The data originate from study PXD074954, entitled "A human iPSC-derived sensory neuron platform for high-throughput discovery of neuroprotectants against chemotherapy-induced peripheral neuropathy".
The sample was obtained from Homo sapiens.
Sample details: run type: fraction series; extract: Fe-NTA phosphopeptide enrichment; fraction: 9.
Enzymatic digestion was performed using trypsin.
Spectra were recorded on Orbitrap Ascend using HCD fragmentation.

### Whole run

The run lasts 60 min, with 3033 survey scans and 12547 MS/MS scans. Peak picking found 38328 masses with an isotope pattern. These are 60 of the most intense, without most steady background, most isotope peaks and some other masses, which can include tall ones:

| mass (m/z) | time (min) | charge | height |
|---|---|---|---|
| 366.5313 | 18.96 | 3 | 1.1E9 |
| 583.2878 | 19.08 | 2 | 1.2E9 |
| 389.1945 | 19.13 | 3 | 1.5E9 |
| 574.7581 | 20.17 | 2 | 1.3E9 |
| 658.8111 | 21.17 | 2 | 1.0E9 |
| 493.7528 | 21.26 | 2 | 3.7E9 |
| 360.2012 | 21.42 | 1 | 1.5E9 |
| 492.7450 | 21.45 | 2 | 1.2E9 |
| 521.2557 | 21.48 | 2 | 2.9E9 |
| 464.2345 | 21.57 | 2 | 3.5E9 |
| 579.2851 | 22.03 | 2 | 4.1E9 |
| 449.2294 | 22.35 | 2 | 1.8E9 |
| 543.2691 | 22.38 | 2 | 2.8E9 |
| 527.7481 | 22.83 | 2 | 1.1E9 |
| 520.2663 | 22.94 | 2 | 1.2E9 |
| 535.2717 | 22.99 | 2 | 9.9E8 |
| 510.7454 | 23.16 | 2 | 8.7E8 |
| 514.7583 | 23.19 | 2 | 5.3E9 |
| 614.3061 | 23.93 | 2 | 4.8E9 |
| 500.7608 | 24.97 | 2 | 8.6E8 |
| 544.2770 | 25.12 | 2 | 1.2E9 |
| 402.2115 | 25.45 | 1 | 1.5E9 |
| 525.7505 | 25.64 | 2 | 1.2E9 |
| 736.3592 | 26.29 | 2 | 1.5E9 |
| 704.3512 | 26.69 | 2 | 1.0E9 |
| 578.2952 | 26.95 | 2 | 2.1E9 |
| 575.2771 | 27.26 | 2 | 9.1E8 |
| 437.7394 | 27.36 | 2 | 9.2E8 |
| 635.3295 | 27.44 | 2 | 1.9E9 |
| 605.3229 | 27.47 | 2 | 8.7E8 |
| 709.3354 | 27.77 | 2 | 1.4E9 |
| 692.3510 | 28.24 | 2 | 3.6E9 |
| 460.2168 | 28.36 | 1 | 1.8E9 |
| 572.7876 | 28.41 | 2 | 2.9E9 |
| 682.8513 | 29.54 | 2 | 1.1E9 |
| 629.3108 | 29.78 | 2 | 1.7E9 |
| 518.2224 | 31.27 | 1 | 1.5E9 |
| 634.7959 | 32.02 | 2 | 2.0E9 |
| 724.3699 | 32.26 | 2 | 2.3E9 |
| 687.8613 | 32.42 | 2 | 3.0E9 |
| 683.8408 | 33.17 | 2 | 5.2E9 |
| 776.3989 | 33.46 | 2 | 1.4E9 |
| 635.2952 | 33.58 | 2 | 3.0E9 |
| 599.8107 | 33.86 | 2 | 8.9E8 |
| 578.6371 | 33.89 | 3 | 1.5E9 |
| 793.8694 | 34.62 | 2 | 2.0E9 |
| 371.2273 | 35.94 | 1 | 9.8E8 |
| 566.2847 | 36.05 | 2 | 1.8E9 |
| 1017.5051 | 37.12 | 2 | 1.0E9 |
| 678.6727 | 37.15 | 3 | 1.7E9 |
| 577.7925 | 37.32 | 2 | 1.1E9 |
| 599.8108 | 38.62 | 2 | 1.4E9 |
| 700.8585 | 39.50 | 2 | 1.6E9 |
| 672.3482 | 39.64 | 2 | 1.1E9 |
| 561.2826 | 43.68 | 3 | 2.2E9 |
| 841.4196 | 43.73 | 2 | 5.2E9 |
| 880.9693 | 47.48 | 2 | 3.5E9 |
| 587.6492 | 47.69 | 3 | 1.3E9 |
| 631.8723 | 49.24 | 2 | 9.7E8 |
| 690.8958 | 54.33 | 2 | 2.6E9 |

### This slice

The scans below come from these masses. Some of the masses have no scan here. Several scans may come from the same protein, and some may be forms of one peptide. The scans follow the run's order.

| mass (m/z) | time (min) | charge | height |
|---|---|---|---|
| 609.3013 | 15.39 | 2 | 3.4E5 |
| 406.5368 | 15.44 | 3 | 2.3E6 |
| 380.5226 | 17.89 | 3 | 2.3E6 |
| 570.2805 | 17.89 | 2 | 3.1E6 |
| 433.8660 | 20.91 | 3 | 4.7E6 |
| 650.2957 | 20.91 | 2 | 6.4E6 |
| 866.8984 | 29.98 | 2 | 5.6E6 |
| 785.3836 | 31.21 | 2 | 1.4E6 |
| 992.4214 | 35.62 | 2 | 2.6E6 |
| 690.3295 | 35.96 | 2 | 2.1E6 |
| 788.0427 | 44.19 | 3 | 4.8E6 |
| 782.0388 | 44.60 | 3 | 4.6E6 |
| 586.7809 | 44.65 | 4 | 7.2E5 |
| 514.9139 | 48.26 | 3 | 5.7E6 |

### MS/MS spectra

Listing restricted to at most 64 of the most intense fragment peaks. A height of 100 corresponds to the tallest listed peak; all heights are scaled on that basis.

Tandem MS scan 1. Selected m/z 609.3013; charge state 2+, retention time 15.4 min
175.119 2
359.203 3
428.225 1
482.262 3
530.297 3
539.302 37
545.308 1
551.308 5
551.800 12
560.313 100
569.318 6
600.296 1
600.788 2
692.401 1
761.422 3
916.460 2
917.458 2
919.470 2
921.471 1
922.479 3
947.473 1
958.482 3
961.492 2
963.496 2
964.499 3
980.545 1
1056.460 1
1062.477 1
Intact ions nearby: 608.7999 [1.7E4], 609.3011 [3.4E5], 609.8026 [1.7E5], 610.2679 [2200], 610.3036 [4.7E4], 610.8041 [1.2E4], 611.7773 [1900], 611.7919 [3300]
Peak assignments: 175.12 y1 +R; 359.20 y3 +PS; 692.40 b4; 428.23 y4-H3PO4; 761.42 b5-H3PO4; 560.31 parent-H3PO4++; 600.30 parent-H2O++; 600.79 parent-NH3++
Hits:
  [TMTpro]-SGSRS[Phospho]PSR (probable, 90%)
Source protein: Transformer-2 protein homolog alpha (TRA2A, Q13595) (or a close relative)

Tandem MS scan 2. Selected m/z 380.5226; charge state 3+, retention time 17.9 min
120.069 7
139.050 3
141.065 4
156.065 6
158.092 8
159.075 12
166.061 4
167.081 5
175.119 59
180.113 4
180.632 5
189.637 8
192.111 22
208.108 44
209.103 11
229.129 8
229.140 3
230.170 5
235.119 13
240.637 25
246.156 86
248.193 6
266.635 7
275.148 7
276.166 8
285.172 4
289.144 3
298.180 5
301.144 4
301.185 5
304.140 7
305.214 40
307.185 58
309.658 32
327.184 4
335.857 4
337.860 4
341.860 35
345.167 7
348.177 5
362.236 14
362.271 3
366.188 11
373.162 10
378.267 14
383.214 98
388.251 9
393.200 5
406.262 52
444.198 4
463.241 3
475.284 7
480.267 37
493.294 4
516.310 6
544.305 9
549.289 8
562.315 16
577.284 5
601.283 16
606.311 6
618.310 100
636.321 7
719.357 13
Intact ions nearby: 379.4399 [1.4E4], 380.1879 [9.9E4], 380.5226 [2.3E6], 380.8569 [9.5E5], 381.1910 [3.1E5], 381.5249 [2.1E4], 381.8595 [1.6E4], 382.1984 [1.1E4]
Peak assignments: 175.12 y1 +R; 246.16 y2 +A; 383.21 y3 +H; 192.11 y3++; 480.27 y4 +P; 240.64 y4++; 406.26 b1 +[TMTpro]-T; 493.29 b2 +S; 158.09 y1-NH3; 229.13 y2-NH3; 366.19 y3-NH3; 463.24 y4-NH3; 549.29 y5-H3PO4; 275.15 y5-H3PO4++; 636.32 y6-H3PO4; 475.28 b2-H2O; 562.32 b3-H3PO4; 378.27 a1; 209.10 int. HA; 235.12 int. PH; 305.21 tag ion
Hits:
  [TMTpro]-TSS[Phospho]PHAR (confident, 99%)
Source protein: Chondroitin sulfate proteoglycan 5 (CSPG5, O95196)

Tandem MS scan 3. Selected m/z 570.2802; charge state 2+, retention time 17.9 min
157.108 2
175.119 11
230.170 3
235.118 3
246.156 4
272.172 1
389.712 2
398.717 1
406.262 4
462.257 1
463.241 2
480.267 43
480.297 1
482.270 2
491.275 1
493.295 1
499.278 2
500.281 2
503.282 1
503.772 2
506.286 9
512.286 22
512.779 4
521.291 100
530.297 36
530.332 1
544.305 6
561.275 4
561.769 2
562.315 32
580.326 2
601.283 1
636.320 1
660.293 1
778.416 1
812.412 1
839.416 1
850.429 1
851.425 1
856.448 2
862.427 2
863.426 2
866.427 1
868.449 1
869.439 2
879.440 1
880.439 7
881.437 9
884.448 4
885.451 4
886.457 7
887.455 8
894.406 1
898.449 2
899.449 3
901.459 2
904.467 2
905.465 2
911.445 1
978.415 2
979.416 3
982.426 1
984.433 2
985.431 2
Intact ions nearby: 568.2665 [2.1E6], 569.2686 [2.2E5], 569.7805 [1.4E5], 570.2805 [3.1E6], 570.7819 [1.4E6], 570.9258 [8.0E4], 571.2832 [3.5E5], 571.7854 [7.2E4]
Same neutral mass as scan 2, in a different charge state and at about the same time. Shared peaks include that scan's b1, b2, y1, y2 and y4.
Peak assignments: 175.12 y1 +R; 246.16 y2 +A; 480.27 y4 +PH; 406.26 b1 +[TMTpro]-T; 493.30 b2 +S; 660.29 b3 +S[Phospho]; 894.41 b5 +PH; 157.11 y1-H2O; 462.26 y4-H2O; 463.24 y4-NH3; 636.32 y6-H3PO4; 562.32 b3-H3PO4; 398.72 b5-H3PO4++; 521.29 parent-H3PO4++; 561.28 parent-H2O++; 561.77 parent-NH3++; 235.12 int. PH
Hits:
  [TMTpro]-TSS[Phospho]PHAR (confident, 98%)
Source protein: Chondroitin sulfate proteoglycan 5 (CSPG5, O95196)

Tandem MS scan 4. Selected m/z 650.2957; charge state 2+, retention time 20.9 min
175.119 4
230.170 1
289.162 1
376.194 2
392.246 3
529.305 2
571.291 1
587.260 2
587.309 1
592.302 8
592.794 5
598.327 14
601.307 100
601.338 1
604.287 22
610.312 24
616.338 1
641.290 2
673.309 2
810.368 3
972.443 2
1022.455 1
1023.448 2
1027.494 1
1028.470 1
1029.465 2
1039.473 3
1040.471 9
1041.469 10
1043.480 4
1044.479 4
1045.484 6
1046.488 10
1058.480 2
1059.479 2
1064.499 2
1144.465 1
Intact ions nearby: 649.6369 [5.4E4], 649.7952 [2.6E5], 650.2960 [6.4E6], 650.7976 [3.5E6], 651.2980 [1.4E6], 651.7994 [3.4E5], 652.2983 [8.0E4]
Peak assignments: 175.12 y1 +R; 289.16 y2 +N; 376.19 y3 +S; 604.29 y5 +PM; 392.25 b1 +[TMTpro]-S; 529.31 b2 +H; 587.26 y5-NH3; 673.31 y6-H3PO4; 810.37 y7-H3PO4; 598.33 b3-H3PO4; 1027.49 b7-H3PO4; 601.31 parent-H3PO4++; 641.29 parent-H2O++
Hits:
  [TMTpro]-SHS[Phospho]PMSNR (confident, 99%)
Source protein: Transformer-2 protein homolog alpha (TRA2A, Q13595)

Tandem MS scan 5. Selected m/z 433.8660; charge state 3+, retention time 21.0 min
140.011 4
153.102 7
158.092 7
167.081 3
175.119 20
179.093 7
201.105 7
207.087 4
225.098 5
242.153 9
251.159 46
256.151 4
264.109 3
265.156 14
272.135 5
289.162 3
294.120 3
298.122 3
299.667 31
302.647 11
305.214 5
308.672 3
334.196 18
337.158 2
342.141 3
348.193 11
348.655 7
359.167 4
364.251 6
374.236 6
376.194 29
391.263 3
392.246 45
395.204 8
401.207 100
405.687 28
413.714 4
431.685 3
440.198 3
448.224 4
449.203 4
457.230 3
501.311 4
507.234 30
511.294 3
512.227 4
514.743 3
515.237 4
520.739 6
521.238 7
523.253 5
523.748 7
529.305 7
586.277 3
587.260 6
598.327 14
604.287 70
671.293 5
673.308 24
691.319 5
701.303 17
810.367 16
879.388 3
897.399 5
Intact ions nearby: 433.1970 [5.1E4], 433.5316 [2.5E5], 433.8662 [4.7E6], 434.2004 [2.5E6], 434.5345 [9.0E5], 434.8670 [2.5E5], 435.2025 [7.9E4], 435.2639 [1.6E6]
The same neutral mass as scan 4, in a different charge state and at about the same time. Recurring here: that scan's b1, b2, y1, y2, y3 and y5.
Peak assignments: 175.12 y1 +R; 289.16 y2 +N; 376.19 y3 +S; 507.23 y4 +M; 604.29 y5 +P; 302.65 y5++; 392.25 b1 +[TMTpro]-S; 529.31 b2 +H; 265.16 b2++; 348.66 b3++ +S[Phospho]; 158.09 y1-NH3; 272.14 y2-NH3; 359.17 y3-NH3; 586.28 y5-H2O; 587.26 y5-NH3; 673.31 y6-H3PO4; 337.16 y6-H3PO4++; 810.37 y7-H3PO4; 405.69 y7-H3PO4++; 511.29 b2-H2O; 256.15 b2-H2O++; 598.33 b3-H3PO4; 299.67 b3-H3PO4++; 348.19 b4-H3PO4++; 413.71 b5-H3PO4++; 457.23 b6-H3PO4++; 364.25 a1; 501.31 a2; 401.21 parent-H3PO4+++; 305.21 tag ion
Hits:
  [TMTpro]-SHS[Phospho]PMSNR (confident, 99%)
Source protein: Transformer-2 protein homolog alpha (TRA2A, Q13595)

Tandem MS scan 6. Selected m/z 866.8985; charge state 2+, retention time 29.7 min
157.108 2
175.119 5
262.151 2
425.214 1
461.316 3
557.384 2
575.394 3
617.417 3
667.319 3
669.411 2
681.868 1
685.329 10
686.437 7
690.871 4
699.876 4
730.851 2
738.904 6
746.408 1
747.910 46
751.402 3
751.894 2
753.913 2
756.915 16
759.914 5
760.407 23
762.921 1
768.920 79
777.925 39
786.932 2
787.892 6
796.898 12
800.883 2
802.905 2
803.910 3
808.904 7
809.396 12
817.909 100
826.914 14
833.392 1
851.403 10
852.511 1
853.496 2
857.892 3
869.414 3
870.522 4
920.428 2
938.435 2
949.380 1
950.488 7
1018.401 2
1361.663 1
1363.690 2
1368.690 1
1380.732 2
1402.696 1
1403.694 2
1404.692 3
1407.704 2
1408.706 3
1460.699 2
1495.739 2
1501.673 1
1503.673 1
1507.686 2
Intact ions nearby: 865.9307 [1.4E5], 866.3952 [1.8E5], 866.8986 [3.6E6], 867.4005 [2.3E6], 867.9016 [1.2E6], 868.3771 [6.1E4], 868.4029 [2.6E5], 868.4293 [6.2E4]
Peak assignments: 175.12 y1 +R; 262.15 y2 +S; 425.21 y3 +Y; 685.33 y5 +PY; 949.38 y7 +PS[Phospho]; 461.32 b1 +[TMTpro]-R; 617.42 b2 +R; 157.11 y1-H2O; 667.32 y5-H2O; 851.40 y7-H3PO4; 1018.40 y8-H3PO4; 686.44 b3-H3PO4; 950.49 b5-H3PO4; 1460.70 b9-H3PO4; 730.85 b9-H3PO4++; 817.91 parent-H3PO4++; 857.89 parent-H2O++
Hits:
  [TMTpro]-RRS[Phospho]PS[Phospho]PYYSR (confident, 99%)
Source protein: Transformer-2 protein homolog alpha (TRA2A, Q13595) (or a close relative)

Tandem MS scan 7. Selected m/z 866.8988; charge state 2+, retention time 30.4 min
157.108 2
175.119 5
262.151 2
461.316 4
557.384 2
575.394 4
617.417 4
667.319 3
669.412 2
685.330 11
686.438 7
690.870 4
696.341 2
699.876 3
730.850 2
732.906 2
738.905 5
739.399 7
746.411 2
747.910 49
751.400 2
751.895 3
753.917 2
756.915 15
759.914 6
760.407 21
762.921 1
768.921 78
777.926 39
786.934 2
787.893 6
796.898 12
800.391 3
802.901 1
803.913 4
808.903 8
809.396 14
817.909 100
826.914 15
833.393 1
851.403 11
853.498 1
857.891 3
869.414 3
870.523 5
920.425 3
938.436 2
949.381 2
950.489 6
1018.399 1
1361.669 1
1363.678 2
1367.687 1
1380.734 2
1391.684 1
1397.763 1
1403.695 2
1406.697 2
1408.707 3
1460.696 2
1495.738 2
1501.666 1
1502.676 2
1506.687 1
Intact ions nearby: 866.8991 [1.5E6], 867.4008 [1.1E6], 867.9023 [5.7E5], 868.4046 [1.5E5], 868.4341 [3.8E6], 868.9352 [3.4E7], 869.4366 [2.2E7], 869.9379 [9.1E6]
The same precursor as scan 6. Recurring here: that scan's b1, b2, y1, y2, y5 and y7.
Peak assignments: 175.12 y1 +R; 262.15 y2 +S; 685.33 y5 +PYY; 949.38 y7 +PS[Phospho]; 461.32 b1 +[TMTpro]-R; 617.42 b2 +R; 157.11 y1-H2O; 667.32 y5-H2O; 851.40 y7-H3PO4; 1018.40 y8-H3PO4; 686.44 b3-H3PO4; 950.49 b5-H3PO4; 1460.70 b9-H3PO4; 730.85 b9-H3PO4++; 817.91 parent-H3PO4++; 857.89 parent-H2O++
Hits:
  [TMTpro]-RRS[Phospho]PS[Phospho]PYYSR (probable, 85%)
  [TMTpro]-RRS[Phospho]PSPYYS[Phospho]R (unlikely, 10%)
Source protein: Transformer-2 protein homolog alpha (TRA2A, Q13595) (or a close relative)

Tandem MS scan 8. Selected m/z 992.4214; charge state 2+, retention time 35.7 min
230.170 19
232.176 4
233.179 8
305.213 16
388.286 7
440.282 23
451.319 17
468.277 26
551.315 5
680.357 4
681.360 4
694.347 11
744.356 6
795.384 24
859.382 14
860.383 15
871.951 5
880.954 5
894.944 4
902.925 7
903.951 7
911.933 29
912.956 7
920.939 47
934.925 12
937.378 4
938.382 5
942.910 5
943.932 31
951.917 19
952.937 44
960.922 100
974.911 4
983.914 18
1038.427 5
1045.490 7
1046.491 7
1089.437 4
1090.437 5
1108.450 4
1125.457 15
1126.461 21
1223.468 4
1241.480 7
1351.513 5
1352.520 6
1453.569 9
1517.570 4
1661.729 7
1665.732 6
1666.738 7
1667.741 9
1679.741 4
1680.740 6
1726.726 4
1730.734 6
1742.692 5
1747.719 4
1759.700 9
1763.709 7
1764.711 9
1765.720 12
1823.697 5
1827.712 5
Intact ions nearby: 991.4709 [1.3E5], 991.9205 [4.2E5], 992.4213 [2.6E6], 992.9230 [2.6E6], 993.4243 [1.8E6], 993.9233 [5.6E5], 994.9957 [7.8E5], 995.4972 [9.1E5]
Peak assignments: 451.32 y1 +K[TMTpro]; 694.35 y2 +Y[Phospho]; 937.38 y3 +Y[Phospho]; 1038.43 y4 +T; 1125.46 y5 +S; 468.28 b1 +[TMTpro]-Y; 744.36 b3 +M[Oxidation]E; 859.38 b4 +D; 1223.47 y6-NH3; 1351.51 y7-H2O; 551.32 b2-CH4SO; 680.36 b3-CH4SO; 795.38 b4-CH4SO; 440.28 a1; 983.91 parent-NH3++; 305.21 tag ion; 860.38 b4 isotope; 1352.52 y7-H2O isotope
Hits:
  [TMTpro]-YM[Oxidation]EDSTY[Phospho]Y[Phospho]K[TMTpro] (confident, 98%)
Source protein: Focal adhesion kinase 1 (PTK2, Q05397)

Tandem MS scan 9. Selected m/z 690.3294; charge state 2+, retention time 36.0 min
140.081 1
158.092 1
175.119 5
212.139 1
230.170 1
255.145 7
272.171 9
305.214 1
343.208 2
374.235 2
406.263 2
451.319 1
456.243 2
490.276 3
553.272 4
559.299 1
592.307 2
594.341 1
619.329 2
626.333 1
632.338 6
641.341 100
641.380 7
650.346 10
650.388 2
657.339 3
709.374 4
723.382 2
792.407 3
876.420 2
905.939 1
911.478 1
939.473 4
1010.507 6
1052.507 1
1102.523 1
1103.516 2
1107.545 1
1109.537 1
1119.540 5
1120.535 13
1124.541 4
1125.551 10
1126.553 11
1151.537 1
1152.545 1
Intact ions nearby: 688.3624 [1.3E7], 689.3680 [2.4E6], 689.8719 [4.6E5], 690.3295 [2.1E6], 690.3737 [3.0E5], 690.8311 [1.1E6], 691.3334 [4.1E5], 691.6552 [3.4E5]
Peak assignments: 175.12 y1 +R; 272.17 y2 +P; 343.21 y3 +A; 490.28 y4 +F; 406.26 b1 +[TMTpro]-T; 594.34 b3 +ST; 723.38 b4 +E; 158.09 y1-NH3; 255.15 y2-NH3; 559.30 y5-H3PO4; 876.42 y8-H3PO4; 792.41 b5-H3PO4; 939.47 b6-H3PO4; 1010.51 b7-H3PO4; 641.34 parent-H3PO4++; 305.21 tag ion
Hits:
  [TMTpro]-TSTES[Phospho]FAPR (confident, 99%)
Source protein: Rho guanine nucleotide exchange factor 12 (ARHGEF12, Q9NZN5)

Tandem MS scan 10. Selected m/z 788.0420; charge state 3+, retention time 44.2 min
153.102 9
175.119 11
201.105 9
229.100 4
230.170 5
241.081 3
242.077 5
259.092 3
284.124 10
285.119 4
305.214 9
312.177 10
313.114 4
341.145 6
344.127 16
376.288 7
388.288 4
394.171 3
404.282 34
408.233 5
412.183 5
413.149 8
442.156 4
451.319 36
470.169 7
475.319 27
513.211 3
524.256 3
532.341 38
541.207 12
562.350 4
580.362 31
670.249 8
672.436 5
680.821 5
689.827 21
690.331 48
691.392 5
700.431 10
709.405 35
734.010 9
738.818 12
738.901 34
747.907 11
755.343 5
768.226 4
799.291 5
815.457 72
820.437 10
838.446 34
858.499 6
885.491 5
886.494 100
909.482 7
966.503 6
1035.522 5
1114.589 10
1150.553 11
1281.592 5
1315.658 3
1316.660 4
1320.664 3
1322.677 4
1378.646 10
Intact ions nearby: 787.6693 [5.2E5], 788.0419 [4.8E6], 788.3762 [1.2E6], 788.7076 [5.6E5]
Peak assignments: 451.32 y1 +K[TMTpro]; 580.36 y2 +E; 709.41 y3 +E; 838.45 y4 +E; 909.48 y5 +A; 966.50 y6 +G; 738.82 y10++; 404.28 b1 +[TMTpro]-V; 475.32 b2 +A; 532.34 b3 +G; 700.43 b5 +PA; 815.46 b6 +D; 886.49 b7 +A; 1114.59 b9 +PM; 562.35 y2-H2O; 691.39 y3-H2O; 820.44 y4-H2O; 1035.52 y7-H3PO4; 1150.55 y8-H3PO4; 1281.59 y9-H3PO4; 1378.65 y10-H3PO4; 689.83 y10-H3PO4++; 376.29 a1; 672.44 a5; 858.50 a7; 201.11 int. PM-CO; 229.10 int. PM; 241.08 int. EE-H2O; 259.09 int. EE; 284.12 int. PAD; 341.15 int. GPAD; 344.13 int. PMD; 305.21 tag ion
Hits:
  [TMTpro]-VAGPADAPMDS[Phospho]GAEEEK[TMTpro] (confident, 99%)
Source protein: Histone-lysine N-methyltransferase, H3 lysine-79 specific (DOT1L, Q8TEK3)

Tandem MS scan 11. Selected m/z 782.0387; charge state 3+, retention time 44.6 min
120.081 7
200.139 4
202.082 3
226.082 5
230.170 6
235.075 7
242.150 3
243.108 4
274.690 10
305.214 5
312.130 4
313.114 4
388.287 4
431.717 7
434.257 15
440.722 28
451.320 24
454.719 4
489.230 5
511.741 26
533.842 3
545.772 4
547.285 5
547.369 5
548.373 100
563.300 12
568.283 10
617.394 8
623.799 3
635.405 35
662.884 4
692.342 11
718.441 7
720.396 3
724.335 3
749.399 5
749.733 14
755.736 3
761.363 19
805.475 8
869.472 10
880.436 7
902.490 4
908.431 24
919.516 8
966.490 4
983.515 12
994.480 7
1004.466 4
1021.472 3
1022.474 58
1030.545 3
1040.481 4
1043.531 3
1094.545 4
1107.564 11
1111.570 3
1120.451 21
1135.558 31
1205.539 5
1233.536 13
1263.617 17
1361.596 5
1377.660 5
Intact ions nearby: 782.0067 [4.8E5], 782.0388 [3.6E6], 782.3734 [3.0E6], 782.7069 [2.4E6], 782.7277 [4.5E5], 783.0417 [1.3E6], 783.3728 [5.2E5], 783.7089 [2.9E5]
Peak assignments: 451.32 y1 +K[TMTpro]; 548.37 y2 +P; 274.69 y2++; 635.41 y3 +S; 869.47 y5 +SM[Oxidation]; 983.52 y6 +N; 1111.57 y7 +Q; 434.26 b1 +[TMTpro]-E; 563.30 b2 +E; 692.34 b3 +E; 1120.45 b6 +S[Phospho]FN; 1233.54 b7 +I; 1361.60 b8 +Q; 617.39 y3-H2O; 718.44 y4-CH4SO; 805.48 y5-CH4SO; 919.52 y6-CH4SO; 966.49 y6-NH3; 1094.55 y7-NH3; 547.29 y7-H2O++; 761.36 b4-H3PO4; 908.43 b5-H3PO4; 1022.47 b6-H3PO4; 1135.56 b7-H3PO4; 1263.62 b8-H3PO4; 1377.66 b9-H3PO4; 1205.54 a7; 202.08 int. NS; 235.08 int. SM[Oxidation]; 242.15 int. IQ; 243.11 int. QN; 120.08 immonium F; 305.21 tag ion
Hits:
  [TMTpro]-EEES[Phospho]FNIQNSM[Oxidation]SPK[TMTpro] (confident, 99%)
Source protein: Chondroitin sulfate proteoglycan 5 (CSPG5, O95196)

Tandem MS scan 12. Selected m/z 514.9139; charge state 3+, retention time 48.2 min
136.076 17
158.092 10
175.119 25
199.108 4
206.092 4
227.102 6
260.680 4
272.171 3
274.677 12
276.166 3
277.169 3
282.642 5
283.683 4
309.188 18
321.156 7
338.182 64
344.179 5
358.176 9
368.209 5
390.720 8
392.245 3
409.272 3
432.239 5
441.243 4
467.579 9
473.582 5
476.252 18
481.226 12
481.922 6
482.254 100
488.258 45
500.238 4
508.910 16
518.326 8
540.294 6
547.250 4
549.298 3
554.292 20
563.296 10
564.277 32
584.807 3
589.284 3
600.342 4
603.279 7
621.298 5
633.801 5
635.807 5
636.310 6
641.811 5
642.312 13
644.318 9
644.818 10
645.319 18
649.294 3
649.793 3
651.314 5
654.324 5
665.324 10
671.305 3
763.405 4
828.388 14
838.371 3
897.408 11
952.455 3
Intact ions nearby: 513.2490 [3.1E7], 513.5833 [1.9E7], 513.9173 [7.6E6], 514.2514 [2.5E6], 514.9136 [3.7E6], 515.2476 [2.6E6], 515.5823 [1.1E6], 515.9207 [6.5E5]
Peak assignments: 175.12 y1 +R; 338.18 y2 +Y; 564.28 y4 +PE; 282.64 y4++; 665.32 y5 +T; 828.39 y6 +Y; 392.25 b1 +[TMTpro]-S; 274.68 b2++ +R; 358.18 b3++ +S[Phospho]; 603.28 b7++; 158.09 y1-NH3; 321.16 y2-NH3; 547.25 y4-NH3; 897.41 y7-H3PO4; 309.19 b3-H3PO4++; 390.72 b4-H3PO4++; 441.24 b5-H3PO4++; 481.23 b5-H2O++; 554.29 b7-H3PO4++; 482.25 parent-H3PO4+++; 508.91 parent-H2O+++; 199.11 int. TP; 227.10 int. PE; 136.08 immonium Y
Hits:
  [TMTpro]-SRS[Phospho]YTPEYR (confident, 99%)
Source protein: Transformer-2 protein homolog alpha (TRA2A, Q13595)

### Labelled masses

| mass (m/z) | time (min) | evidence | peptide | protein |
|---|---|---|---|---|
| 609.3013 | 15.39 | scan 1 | [TMTpro]-SGSRS[Phospho]PSR | TRA2A (or a close relative) |
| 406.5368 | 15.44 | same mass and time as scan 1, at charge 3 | [TMTpro]-SGSRS[Phospho]PSR | TRA2A (or a close relative) |
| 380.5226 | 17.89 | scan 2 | [TMTpro]-TSS[Phospho]PHAR | CSPG5 |
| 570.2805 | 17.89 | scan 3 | [TMTpro]-TSS[Phospho]PHAR | CSPG5 |
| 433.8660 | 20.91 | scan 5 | [TMTpro]-SHS[Phospho]PMSNR | TRA2A |
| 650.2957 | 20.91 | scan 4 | [TMTpro]-SHS[Phospho]PMSNR | TRA2A |
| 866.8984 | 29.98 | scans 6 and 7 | [TMTpro]-RRS[Phospho]PS[Phospho]PYYSR | TRA2A (or a close relative) |
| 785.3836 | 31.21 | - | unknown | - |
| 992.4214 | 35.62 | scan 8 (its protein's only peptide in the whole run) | [TMTpro]-YM[Oxidation]EDSTY[Phospho]Y[Phospho]K[TMTpro] | PTK2 (rests on one peptide) |
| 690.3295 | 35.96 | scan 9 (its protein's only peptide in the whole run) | [TMTpro]-TSTES[Phospho]FAPR | ARHGEF12 (rests on one peptide) |
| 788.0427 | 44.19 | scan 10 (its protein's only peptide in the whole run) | [TMTpro]-VAGPADAPMDS[Phospho]GAEEEK[TMTpro] | DOT1L (rests on one peptide) |
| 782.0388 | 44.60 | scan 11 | [TMTpro]-EEES[Phospho]FNIQNSM[Oxidation]SPK[TMTpro] | CSPG5 |
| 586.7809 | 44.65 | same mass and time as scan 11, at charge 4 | [TMTpro]-EEES[Phospho]FNIQNSM[Oxidation]SPK[TMTpro] | CSPG5 |
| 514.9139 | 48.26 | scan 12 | [TMTpro]-SRS[Phospho]YTPEYR | TRA2A |

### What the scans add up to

- Scans 1, 4, 5, 6, 7 and 12: 4 peptides of Transformer-2 protein homolog alpha (TRA2A, Q13595). These scans cover residues 34-41, 84-92, 98-105 and 258-267 of its 282 residues. 2 of the peptides could also come from a close relative.
- Scans 2, 3 and 11: 2 peptides of Chondroitin sulfate proteoglycan 5 (CSPG5, O95196). These scans cover residues 496-502 and 532-545 of its 566 residues.